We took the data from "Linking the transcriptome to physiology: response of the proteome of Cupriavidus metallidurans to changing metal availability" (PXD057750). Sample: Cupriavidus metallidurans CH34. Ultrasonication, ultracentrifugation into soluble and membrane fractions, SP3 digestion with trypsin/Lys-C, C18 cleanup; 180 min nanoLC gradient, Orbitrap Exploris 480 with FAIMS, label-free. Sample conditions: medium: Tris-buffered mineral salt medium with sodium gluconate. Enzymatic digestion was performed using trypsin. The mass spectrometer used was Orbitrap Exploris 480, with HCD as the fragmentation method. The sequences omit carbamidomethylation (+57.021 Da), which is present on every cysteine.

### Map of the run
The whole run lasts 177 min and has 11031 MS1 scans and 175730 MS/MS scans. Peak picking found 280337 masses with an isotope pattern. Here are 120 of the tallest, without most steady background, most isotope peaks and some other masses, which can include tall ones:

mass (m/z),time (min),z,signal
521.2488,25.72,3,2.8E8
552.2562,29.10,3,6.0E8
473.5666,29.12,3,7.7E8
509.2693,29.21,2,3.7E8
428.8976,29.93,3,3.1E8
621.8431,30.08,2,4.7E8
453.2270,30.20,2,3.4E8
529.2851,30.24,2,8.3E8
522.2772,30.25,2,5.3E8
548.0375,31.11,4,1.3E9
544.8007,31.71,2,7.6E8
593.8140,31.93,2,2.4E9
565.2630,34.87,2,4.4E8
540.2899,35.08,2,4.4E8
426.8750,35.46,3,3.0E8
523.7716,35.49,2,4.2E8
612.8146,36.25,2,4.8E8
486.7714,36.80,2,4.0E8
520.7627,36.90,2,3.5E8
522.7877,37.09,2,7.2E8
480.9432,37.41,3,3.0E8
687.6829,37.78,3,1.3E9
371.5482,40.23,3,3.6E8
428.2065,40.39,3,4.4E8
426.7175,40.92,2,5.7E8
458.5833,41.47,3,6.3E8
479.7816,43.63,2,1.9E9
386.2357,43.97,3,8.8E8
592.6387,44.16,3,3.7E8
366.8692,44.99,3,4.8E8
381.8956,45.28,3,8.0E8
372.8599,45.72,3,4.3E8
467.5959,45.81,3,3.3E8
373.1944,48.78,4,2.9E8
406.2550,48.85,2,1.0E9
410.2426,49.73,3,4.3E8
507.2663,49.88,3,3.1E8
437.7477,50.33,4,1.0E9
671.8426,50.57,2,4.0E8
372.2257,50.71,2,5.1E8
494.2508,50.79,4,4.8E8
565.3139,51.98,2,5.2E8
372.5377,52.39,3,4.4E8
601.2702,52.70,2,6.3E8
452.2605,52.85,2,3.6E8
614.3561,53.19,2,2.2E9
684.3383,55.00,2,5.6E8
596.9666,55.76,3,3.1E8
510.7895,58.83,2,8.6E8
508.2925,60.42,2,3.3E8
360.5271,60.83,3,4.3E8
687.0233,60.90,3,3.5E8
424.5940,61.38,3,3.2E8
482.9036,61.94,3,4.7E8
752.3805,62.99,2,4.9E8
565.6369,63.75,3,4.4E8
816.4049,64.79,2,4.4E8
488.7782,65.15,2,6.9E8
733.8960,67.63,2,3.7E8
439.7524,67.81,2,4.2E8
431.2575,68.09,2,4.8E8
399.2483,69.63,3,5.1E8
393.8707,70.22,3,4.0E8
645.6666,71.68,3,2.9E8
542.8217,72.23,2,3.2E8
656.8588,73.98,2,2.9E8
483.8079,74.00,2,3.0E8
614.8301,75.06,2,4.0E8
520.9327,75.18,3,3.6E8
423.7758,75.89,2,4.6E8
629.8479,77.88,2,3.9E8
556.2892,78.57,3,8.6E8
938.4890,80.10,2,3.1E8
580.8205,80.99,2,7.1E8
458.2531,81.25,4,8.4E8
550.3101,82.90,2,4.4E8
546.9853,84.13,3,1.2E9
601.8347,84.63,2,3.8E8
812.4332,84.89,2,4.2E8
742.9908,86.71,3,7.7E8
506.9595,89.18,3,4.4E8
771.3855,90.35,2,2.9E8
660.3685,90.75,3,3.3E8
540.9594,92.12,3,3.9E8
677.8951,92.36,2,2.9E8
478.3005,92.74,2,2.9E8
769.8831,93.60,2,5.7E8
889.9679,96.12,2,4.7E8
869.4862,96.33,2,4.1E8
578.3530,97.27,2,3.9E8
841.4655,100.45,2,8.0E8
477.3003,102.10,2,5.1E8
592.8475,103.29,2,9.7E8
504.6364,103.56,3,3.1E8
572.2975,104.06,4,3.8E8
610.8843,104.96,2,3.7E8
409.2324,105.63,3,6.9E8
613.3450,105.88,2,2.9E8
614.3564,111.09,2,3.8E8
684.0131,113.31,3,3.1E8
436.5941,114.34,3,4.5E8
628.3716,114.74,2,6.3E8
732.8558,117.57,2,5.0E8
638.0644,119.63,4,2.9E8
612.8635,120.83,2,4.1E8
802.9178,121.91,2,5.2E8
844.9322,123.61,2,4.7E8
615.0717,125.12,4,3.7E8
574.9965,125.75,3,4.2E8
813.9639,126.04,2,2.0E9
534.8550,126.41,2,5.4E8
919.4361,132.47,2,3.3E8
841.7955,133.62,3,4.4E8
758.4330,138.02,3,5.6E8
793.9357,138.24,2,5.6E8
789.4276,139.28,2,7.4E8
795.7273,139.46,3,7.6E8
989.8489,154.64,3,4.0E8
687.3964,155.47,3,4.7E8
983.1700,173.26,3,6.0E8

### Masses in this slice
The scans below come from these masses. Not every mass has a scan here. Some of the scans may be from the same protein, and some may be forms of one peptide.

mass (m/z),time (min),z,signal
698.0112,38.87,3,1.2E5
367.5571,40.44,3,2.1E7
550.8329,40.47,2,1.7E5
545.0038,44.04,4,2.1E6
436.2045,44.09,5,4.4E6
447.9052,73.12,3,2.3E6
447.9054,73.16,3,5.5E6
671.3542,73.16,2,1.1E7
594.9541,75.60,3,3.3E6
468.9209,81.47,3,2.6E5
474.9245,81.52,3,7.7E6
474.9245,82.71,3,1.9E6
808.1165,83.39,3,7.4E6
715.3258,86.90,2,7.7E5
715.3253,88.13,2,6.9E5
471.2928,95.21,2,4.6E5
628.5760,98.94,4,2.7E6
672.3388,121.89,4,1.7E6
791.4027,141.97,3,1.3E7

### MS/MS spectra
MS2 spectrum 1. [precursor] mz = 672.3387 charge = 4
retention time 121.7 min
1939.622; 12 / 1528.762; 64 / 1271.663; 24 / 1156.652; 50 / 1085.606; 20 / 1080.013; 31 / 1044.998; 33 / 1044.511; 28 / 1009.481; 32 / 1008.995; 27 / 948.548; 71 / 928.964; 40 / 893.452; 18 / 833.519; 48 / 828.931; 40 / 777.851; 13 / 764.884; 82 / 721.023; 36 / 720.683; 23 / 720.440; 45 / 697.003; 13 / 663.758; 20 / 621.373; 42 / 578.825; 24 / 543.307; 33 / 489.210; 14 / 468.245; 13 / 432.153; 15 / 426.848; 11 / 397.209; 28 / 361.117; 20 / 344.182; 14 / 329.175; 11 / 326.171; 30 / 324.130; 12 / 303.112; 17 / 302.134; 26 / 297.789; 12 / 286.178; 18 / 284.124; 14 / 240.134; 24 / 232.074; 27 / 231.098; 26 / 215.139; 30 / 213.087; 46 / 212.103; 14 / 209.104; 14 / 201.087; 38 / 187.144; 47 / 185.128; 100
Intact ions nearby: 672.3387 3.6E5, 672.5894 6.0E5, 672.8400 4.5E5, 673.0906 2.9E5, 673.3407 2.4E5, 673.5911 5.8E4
Candidates, best first:
1. LAETLAACAEKPCN(deam)AHDIVSVIFR (prob. 0.98)
Peak identities:
  621.373 y5
  720.440 y6
  833.519 y7
  948.548 y8
  1085.606 y9
  543.307 y9^2
  1156.652 y10
  578.825 y10^2
  1271.663 y11
  1528.762 y13
  764.884 y13^2
  828.931 y14^2
  893.452 y15^2
  928.964 y16^2
  1008.995 y17^2
  1044.511 y18^2
  1080.013 y19^2
  185.128 b2
  397.209 b4-H2O
  286.178 a3
  187.144 int. TL-CO
  201.087 int. AE
  209.104 int. AH
  213.087 int. ET-H2O
  215.139 int. TL
  231.098 int. ET
  232.074 int. AC
  284.124 int. AET-H2O
  302.134 int. AET
  303.112 int. AAC
  324.130 int. N(deam)AH
  326.171 int. ETL-H2O
  344.182 int. ETL
  361.117 int. CAE
  432.153 int. ACAE
  489.210 int. CAEK

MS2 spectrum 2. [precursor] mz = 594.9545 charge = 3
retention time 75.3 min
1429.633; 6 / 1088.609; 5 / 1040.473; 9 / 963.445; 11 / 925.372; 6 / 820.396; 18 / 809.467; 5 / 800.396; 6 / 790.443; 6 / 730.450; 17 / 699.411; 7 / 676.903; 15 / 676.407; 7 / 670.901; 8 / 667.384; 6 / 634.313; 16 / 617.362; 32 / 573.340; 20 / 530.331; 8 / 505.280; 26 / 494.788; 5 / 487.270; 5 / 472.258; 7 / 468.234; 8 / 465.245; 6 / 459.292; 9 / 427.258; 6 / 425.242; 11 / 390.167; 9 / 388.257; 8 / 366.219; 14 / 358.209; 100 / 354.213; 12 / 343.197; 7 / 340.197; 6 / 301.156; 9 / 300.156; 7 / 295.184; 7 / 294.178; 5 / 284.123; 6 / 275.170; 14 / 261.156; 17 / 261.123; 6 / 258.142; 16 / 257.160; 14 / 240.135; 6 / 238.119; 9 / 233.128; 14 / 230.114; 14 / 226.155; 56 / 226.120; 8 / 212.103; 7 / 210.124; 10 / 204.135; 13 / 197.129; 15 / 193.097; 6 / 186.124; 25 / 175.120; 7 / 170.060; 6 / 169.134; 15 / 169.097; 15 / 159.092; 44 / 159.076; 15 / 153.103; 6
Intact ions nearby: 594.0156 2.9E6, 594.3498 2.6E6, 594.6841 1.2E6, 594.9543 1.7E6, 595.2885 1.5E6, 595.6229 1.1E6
Candidates, best first:
1. PAGKPYEGYWEFPGGK (prob. 0.99)
Peak identities:
  204.135 y2
  261.156 y3
  358.209 y4
  505.280 y5
  634.313 y6
  820.396 y7
  1040.473 y9
  1429.633 y12
  169.097 b2
  226.120 b3
  354.213 b4
  800.396 b8
  963.445 b9
  186.124 y2-H2O
  340.197 y4-H2O
  212.103 int. PGG
  257.160 int. AGK
  390.167 int. PYE
  159.092 imm(W)

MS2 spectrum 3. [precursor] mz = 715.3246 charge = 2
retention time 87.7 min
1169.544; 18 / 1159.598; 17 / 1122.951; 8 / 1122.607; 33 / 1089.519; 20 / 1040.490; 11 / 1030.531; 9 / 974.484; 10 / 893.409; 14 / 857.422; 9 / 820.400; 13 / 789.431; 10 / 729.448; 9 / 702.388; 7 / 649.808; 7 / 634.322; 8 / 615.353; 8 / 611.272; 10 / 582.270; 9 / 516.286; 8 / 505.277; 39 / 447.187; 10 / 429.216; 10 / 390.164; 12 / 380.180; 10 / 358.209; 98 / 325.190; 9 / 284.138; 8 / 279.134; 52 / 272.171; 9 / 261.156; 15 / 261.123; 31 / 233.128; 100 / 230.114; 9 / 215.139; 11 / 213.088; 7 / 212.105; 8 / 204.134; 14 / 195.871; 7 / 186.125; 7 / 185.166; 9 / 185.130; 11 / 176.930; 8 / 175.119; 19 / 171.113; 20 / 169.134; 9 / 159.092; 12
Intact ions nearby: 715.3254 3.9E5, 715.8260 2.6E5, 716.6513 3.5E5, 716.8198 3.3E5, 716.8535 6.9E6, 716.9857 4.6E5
Against scan 2, the neutral mass is about 353.21 Da lighter. Recurring here: that scan's y2, y3, y4, y5, y6, y7 and y9. Shifted by that mass: scan 2's b8 to 447.187 (b4 here).
Candidates, best first:
1. PYEGYWEFPGGK (prob. 0.99)
Peak identities:
  204.134 y2
  261.156 y3
  358.209 y4
  505.277 y5
  634.322 y6
  820.400 y7
  1040.490 y9
  261.123 b2
  390.164 b3
  447.187 b4
  186.125 y2-H2O
  233.128 a2
  159.092 imm(W)

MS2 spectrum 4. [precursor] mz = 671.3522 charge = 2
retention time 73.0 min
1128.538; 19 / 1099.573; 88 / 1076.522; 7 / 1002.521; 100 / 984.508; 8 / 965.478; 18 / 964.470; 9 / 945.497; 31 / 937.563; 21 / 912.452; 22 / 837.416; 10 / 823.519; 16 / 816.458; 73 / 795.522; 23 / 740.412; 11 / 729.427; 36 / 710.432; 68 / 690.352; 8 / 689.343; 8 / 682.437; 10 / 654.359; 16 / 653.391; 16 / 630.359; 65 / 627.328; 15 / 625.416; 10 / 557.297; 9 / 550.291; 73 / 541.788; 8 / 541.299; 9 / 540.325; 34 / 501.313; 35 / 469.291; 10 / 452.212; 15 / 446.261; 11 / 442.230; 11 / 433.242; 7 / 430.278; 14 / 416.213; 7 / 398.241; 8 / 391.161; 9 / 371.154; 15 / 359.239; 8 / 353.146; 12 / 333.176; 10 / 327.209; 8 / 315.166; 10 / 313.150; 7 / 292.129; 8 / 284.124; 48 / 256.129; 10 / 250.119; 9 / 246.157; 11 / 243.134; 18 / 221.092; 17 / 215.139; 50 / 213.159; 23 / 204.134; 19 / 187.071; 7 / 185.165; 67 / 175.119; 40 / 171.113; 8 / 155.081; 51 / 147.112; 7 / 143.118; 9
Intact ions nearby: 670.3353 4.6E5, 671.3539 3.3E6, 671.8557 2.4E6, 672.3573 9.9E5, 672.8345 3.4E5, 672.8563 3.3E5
Candidates, best first:
1. LEPGESVEAALAR (prob. 0.99)
Peak identities:
  175.119 y1
  246.157 y2
  359.239 y3
  430.278 y4
  501.313 y5
  630.359 y6
  729.427 y7
  816.458 y8
  945.497 y9
  1002.521 y10
  1099.573 y11
  550.291 y11^2
  243.134 b2
  984.508 y10-H2O
  215.139 a2
  155.081 int. PG
  187.071 int. GE
  284.124 int. EPG
  371.154 int. PGES

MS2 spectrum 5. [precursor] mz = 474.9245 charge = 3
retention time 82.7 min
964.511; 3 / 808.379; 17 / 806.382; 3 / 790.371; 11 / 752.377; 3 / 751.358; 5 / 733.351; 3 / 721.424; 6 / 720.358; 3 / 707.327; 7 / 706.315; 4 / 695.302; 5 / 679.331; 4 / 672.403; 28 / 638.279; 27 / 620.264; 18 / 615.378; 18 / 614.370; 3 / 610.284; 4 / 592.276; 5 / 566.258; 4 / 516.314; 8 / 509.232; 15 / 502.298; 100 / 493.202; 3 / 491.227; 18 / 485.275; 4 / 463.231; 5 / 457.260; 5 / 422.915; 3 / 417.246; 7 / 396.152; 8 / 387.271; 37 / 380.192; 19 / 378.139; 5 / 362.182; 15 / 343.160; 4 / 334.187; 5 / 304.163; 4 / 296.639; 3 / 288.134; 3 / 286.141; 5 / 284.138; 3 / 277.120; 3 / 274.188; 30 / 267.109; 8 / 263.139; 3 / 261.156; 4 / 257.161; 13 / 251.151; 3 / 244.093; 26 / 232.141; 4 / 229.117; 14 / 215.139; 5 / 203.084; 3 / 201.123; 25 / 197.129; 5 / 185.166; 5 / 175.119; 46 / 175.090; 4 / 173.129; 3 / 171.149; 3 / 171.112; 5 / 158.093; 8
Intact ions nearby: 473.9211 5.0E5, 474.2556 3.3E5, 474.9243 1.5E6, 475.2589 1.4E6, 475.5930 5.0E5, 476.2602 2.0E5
Candidates, best first:
1. ELHEELGLDIVR (prob. 0.99)
Peak identities:
  175.119 y1
  274.188 y2
  387.271 y3
  502.298 y4
  615.378 y5
  672.403 y6
  380.192 b3
  509.232 b4
  638.279 b5
  751.358 b6
  808.379 b7
  158.093 y1-NH3
  257.161 y2-NH3
  485.275 y4-NH3
  362.182 b3-H2O
  491.227 b4-H2O
  620.264 b5-H2O
  733.351 b6-H2O
  790.371 b7-H2O
  215.139 a2
  610.284 a5
  171.112 int. LG
  201.123 int. LD-CO
  229.117 int. LD
  251.151 int. LH
  267.109 int. HE
  286.141 int. GLD
  378.139 int. HEE-H2O
  396.152 int. HEE

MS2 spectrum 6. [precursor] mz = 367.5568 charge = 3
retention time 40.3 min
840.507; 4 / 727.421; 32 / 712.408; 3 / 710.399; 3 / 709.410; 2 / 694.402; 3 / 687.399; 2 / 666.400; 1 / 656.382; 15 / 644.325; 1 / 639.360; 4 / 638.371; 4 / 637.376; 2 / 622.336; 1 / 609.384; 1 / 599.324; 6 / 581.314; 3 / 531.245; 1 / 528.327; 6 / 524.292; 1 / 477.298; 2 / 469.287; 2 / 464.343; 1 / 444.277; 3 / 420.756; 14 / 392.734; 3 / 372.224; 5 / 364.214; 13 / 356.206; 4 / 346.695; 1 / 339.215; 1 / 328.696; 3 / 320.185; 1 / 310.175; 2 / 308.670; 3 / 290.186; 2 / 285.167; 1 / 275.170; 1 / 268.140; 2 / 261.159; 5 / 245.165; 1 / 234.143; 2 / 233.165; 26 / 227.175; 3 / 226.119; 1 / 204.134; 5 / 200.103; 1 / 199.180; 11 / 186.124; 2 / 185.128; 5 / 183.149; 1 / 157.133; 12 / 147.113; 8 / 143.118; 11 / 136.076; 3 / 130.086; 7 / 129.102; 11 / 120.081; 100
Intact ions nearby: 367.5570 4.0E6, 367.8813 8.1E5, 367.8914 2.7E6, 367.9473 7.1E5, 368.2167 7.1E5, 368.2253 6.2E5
Candidates, best first:
1. FLLAQRPAGK (prob. 0.99)
Peak identities:
  147.113 y1
  204.134 y2
  275.170 y3
  372.224 y4
  528.327 y5
  656.382 y6
  328.696 y6^2
  727.421 y7
  364.214 y7^2
  840.507 y8
  420.756 y8^2
  477.298 y9^2
  261.159 b2
  129.102 y1-H2O
  130.086 y1-NH3
  186.124 y2-H2O
  639.360 y6-NH3
  320.185 y6-NH3^2
  710.399 y7-NH3
  712.408 b6-NH3
  233.165 a2
  157.133 int. LA-CO
  185.128 int. LA
  199.180 int. LL-CO
  200.103 int. AQ
  226.119 int. PAG
  227.175 int. LL
  285.167 int. QR
  356.206 int. AQR
  469.287 int. LAQR
  120.081 imm(F)

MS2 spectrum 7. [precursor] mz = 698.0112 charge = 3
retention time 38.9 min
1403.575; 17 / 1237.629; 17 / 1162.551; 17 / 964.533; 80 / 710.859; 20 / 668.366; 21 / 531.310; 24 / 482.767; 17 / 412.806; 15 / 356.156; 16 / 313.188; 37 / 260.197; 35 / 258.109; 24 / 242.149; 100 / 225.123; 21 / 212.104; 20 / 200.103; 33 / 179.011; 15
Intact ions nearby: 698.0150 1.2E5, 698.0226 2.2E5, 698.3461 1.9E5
Candidates, best first: unassigned

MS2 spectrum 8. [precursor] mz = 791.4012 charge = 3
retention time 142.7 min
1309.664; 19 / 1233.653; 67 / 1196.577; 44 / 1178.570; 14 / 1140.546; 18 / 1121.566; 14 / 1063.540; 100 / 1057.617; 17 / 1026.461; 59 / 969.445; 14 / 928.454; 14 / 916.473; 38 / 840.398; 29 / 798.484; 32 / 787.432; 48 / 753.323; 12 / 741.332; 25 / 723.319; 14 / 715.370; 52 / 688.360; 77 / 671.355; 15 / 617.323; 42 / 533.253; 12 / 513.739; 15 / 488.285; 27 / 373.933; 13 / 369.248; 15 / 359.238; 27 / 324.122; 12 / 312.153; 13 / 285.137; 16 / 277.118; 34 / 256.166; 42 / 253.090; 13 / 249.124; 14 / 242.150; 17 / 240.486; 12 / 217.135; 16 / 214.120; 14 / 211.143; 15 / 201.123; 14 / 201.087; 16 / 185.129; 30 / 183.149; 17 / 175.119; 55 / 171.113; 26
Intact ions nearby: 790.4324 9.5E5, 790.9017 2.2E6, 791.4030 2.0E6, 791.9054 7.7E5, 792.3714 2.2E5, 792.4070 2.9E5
Candidates, best first: no confident match

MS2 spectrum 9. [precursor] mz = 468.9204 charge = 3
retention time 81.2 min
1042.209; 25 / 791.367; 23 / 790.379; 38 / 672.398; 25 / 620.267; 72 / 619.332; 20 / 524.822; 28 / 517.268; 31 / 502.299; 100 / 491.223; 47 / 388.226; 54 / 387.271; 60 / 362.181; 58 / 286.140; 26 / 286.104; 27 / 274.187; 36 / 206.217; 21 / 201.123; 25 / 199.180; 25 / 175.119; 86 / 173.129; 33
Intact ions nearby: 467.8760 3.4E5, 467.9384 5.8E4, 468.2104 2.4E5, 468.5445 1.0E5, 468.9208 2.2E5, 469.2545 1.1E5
Relative to scan 5, this peptide measures about 18.01 Da lighter. Shared peaks include that scan's y1, y2, y3, y4 and y6. Shifted by that mass: scan 5's b3 to 362.181, b4 to 491.223, b5 to 620.267, b7 to 790.379.
Candidates, best first:
1. (pyro)-ELHEELGLDIVR (prob. 0.70)
Peak identities:
  175.119 y1
  274.187 y2
  387.271 y3
  502.299 y4
  672.398 y6
  362.181 b3
  491.223 b4
  620.267 b5
  790.379 b7
  286.140 int. GLD

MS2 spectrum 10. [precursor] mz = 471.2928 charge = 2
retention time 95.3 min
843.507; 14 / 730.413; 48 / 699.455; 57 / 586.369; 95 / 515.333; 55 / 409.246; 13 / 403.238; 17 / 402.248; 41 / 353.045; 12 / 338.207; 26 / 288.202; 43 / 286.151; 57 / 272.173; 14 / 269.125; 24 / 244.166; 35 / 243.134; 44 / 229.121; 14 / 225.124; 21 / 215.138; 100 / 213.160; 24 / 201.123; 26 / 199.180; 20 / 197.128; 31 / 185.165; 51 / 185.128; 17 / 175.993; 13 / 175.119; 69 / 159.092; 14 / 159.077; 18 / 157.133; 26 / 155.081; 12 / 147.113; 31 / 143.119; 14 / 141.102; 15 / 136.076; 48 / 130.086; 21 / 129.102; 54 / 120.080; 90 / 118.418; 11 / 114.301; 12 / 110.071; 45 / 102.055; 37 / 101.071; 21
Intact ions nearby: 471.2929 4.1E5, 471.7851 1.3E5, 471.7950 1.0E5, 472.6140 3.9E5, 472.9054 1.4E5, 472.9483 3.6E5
Candidates, best first: none found

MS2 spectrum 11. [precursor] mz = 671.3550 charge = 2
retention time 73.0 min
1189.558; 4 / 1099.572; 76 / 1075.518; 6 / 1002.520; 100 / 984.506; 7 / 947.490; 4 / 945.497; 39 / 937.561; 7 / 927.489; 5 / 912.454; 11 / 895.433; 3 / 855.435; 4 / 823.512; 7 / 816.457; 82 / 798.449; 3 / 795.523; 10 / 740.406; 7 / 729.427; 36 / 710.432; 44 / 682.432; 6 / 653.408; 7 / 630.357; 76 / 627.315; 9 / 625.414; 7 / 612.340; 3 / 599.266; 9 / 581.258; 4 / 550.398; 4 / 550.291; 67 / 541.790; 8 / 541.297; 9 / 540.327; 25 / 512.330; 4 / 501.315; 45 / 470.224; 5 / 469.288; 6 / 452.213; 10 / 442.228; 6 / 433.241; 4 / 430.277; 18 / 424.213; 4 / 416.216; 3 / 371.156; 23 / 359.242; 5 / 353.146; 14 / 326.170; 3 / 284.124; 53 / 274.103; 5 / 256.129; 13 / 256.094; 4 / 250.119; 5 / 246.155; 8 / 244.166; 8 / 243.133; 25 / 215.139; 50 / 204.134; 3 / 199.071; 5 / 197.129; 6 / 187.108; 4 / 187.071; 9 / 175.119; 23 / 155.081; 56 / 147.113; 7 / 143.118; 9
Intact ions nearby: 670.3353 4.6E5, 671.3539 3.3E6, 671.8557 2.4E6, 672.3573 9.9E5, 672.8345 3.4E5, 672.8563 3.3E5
Same precursor as scan 4 and at about the same time. Shared peaks include scan 4's y5, y6, y7, y8, y9, y10, y11 and y11^2.
Candidates, best first:
1. LEPGESVEAALAR (prob. 0.99)
Peak identities:
  175.119 y1
  246.155 y2
  359.242 y3
  430.277 y4
  501.315 y5
  630.357 y6
  729.427 y7
  816.457 y8
  945.497 y9
  1002.520 y10
  1099.572 y11
  550.291 y11^2
  243.133 b2
  612.340 y6-H2O
  798.449 y8-H2O
  927.489 y9-H2O
  984.506 y10-H2O
  215.139 a2
  155.081 int. PG
  187.071 int. GE
  187.108 int. SV
  256.094 int. GES-H2O
  274.103 int. GES
  284.124 int. EPG
  371.156 int. PGES
  470.224 int. PGESV
  599.266 int. PGESVE

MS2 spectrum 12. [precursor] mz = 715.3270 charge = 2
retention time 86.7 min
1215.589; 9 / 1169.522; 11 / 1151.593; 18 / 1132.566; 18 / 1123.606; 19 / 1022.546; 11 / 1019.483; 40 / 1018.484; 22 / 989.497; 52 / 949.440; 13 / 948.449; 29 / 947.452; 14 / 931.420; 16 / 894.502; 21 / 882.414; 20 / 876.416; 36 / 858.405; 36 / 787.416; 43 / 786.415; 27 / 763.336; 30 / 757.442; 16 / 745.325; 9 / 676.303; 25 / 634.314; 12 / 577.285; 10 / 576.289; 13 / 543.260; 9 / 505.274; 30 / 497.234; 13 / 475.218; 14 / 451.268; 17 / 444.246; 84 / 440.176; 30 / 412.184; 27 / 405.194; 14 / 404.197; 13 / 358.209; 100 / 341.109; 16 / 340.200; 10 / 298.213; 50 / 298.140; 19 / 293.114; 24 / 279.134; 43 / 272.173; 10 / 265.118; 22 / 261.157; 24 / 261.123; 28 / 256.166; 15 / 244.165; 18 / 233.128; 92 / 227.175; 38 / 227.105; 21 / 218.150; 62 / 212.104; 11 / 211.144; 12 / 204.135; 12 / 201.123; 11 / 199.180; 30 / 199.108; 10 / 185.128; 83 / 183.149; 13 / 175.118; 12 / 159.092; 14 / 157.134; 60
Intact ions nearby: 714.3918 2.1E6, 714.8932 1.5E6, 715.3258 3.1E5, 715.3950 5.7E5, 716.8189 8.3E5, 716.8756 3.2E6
Same precursor as scan 3. Recurring here: that scan's b2, y2, y3, y4, y5 and y6.
Candidates, best first:
1. PYEGYWEFPGGK (prob. 0.98)
Peak identities:
  204.135 y2
  261.157 y3
  358.209 y4
  505.274 y5
  634.314 y6
  1169.522 y10
  261.123 b2
  233.128 a2
  159.092 imm(W)

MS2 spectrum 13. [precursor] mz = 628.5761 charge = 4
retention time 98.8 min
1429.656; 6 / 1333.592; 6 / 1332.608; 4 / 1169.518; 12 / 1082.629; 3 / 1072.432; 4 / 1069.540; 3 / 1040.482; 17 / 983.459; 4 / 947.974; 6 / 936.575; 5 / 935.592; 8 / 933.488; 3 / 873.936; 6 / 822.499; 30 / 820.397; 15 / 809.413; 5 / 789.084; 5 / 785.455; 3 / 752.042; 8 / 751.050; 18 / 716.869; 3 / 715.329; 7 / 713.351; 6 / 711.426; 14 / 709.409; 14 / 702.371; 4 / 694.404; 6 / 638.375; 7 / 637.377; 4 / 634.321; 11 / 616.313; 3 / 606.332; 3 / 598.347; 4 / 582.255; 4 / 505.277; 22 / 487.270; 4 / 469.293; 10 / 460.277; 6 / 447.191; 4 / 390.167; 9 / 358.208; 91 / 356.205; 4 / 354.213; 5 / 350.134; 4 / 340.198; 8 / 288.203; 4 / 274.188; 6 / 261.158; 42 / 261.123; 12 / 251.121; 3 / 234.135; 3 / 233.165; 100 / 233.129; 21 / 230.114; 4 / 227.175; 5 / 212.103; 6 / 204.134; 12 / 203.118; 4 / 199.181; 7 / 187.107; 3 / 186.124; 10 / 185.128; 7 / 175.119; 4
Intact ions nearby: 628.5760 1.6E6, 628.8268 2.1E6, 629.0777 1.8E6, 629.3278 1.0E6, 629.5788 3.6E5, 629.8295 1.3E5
Relative to scan 2, this peptide measures about 728.43 Da heavier. Shared peaks include scan 2's y2, y4, y5, y6, y7, y9 and y12. Moved by the same mass: scan 2's b4 to 1082.629 (b10 here).
Candidates, best first:
1. FLLAQRPAGKPYEGYWEFPGGK (prob. 0.99)
Peak identities:
  204.134 y2
  358.208 y4
  505.277 y5
  634.321 y6
  820.397 y7
  983.459 y8
  1040.482 y9
  1169.518 y10
  1332.608 y11
  1429.656 y12
  715.329 y12^2
  1069.540 y19^2
  713.351 y19^3
  261.158 b2
  1082.629 b10
  751.050 b19^3
  186.124 y2-H2O
  187.107 y2-NH3
  340.198 y4-H2O
  616.313 y6-H2O
  711.426 b6-H2O
  233.165 a2
  185.128 int. LA
  199.181 int. LL-CO
  212.103 int. PGG
  227.175 int. LL
  233.129 int. PY-CO
  261.123 int. PY
  350.134 int. YEG
  354.213 int. PAGK
  356.205 int. AQR
  390.167 int. PYE

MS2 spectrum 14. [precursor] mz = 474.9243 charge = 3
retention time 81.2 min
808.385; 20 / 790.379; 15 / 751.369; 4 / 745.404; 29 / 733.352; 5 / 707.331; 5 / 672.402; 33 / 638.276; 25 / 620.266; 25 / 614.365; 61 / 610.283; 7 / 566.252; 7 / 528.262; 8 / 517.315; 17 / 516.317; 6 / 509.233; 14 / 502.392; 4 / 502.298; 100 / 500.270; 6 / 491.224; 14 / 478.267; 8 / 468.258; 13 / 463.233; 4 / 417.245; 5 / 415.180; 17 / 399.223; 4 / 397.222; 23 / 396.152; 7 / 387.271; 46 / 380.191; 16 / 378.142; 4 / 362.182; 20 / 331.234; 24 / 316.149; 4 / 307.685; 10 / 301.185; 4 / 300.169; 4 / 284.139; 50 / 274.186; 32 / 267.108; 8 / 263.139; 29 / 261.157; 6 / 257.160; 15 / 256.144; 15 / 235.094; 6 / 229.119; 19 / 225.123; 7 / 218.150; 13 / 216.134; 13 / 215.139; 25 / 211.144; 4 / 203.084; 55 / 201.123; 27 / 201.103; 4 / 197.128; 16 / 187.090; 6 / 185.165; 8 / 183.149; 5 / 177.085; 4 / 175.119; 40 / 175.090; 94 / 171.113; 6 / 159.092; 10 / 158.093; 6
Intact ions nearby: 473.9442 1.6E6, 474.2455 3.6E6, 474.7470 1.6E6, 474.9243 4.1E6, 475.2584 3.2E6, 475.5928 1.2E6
Same precursor as scan 5, but 2 min earlier. Recurring here: scan 5's b4, b5, b7, y1, y2, y3, y4 and y6.
Candidates, best first:
1. ELHEELGLDIVR (prob. 0.99)
Peak identities:
  175.119 y1
  274.186 y2
  387.271 y3
  502.298 y4
  672.402 y6
  380.191 b3
  509.233 b4
  638.276 b5
  808.385 b7
  158.093 y1-NH3
  257.160 y2-NH3
  225.123 b2-H2O
  362.182 b3-H2O
  491.224 b4-H2O
  620.266 b5-H2O
  733.352 b6-H2O
  790.379 b7-H2O
  215.139 a2
  610.283 a5
  171.113 int. LG
  201.123 int. LD-CO
  229.119 int. LD
  267.108 int. HE
  378.142 int. HEE-H2O
  396.152 int. HEE
  399.223 int. LGLD
Further peaks fit a co-eluting peptide: AMMPWIAK (2+, m/z 474.25): b2 203.084, y2 218.150, y3 331.234, y4 517.315, y5 614.365, y6 745.404

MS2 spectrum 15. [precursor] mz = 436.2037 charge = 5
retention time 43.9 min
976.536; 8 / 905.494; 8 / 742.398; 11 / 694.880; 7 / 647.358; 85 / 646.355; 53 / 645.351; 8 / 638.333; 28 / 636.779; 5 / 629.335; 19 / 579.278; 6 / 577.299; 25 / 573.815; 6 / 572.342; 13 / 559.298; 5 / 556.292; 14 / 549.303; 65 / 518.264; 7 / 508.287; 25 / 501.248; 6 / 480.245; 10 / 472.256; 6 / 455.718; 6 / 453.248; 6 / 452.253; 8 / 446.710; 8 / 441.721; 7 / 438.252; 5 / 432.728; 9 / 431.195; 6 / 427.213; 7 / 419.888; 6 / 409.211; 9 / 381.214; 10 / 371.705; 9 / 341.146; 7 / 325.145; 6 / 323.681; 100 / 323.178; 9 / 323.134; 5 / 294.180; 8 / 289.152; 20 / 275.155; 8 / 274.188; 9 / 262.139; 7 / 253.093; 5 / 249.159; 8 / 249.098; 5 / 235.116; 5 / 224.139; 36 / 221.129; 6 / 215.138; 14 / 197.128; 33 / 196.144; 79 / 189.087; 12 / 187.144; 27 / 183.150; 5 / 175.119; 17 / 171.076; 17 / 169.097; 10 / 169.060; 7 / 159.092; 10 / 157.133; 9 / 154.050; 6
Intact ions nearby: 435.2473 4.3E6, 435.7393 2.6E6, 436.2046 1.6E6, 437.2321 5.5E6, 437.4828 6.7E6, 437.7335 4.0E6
Candidates, best first:
1. SEHWHTLEHDYPHAYVR (prob. 0.90)
Peak identities:
  175.119 y1
  274.188 y2
  508.287 y4
  645.351 y5
  323.178 y5^2
  742.398 y6
  371.705 y6^2
  579.278 y9^2
  636.779 b10^2
  189.087 a2
  159.092 imm(W)

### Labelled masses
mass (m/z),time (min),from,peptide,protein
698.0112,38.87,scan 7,unknown,-
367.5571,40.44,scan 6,FLLAQRPAGK,mutT
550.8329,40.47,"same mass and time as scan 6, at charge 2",FLLAQRPAGK,mutT
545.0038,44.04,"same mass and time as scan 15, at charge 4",SEHWHTLEHDYPHAYVR,mutT
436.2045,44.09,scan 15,SEHWHTLEHDYPHAYVR,mutT
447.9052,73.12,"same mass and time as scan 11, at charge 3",LEPGESVEAALAR,mutT
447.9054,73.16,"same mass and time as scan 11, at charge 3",LEPGESVEAALAR,mutT
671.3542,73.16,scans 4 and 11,LEPGESVEAALAR,mutT
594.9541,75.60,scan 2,PAGKPYEGYWEFPGGK,mutT
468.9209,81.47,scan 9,(pyro)-ELHEELGLDIVR (uncertain),"mutT, if the peptide is right"
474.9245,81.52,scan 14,ELHEELGLDIVR,mutT
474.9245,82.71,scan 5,ELHEELGLDIVR,mutT
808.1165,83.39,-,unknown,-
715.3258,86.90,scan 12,PYEGYWEFPGGK,mutT
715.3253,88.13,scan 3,PYEGYWEFPGGK,mutT
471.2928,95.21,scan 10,unknown,-
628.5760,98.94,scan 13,FLLAQRPAGKPYEGYWEFPGGK,mutT
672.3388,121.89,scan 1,LAETLAACAEKPCN(deam)AHDIVSVIFR,Metallo-beta-lactamase superfamily protein (Q1LS89)
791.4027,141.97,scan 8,unknown,-

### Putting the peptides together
- Scans 2, 3, 4, 5, 6, 11, 12, 13, 14 and 15: 7 peptides of 8-oxo-dGTP diphosphatase (mutT, Q1LIN9). These scans cover residues 33-96 of its 147 residues. Scan 9 may belong here too.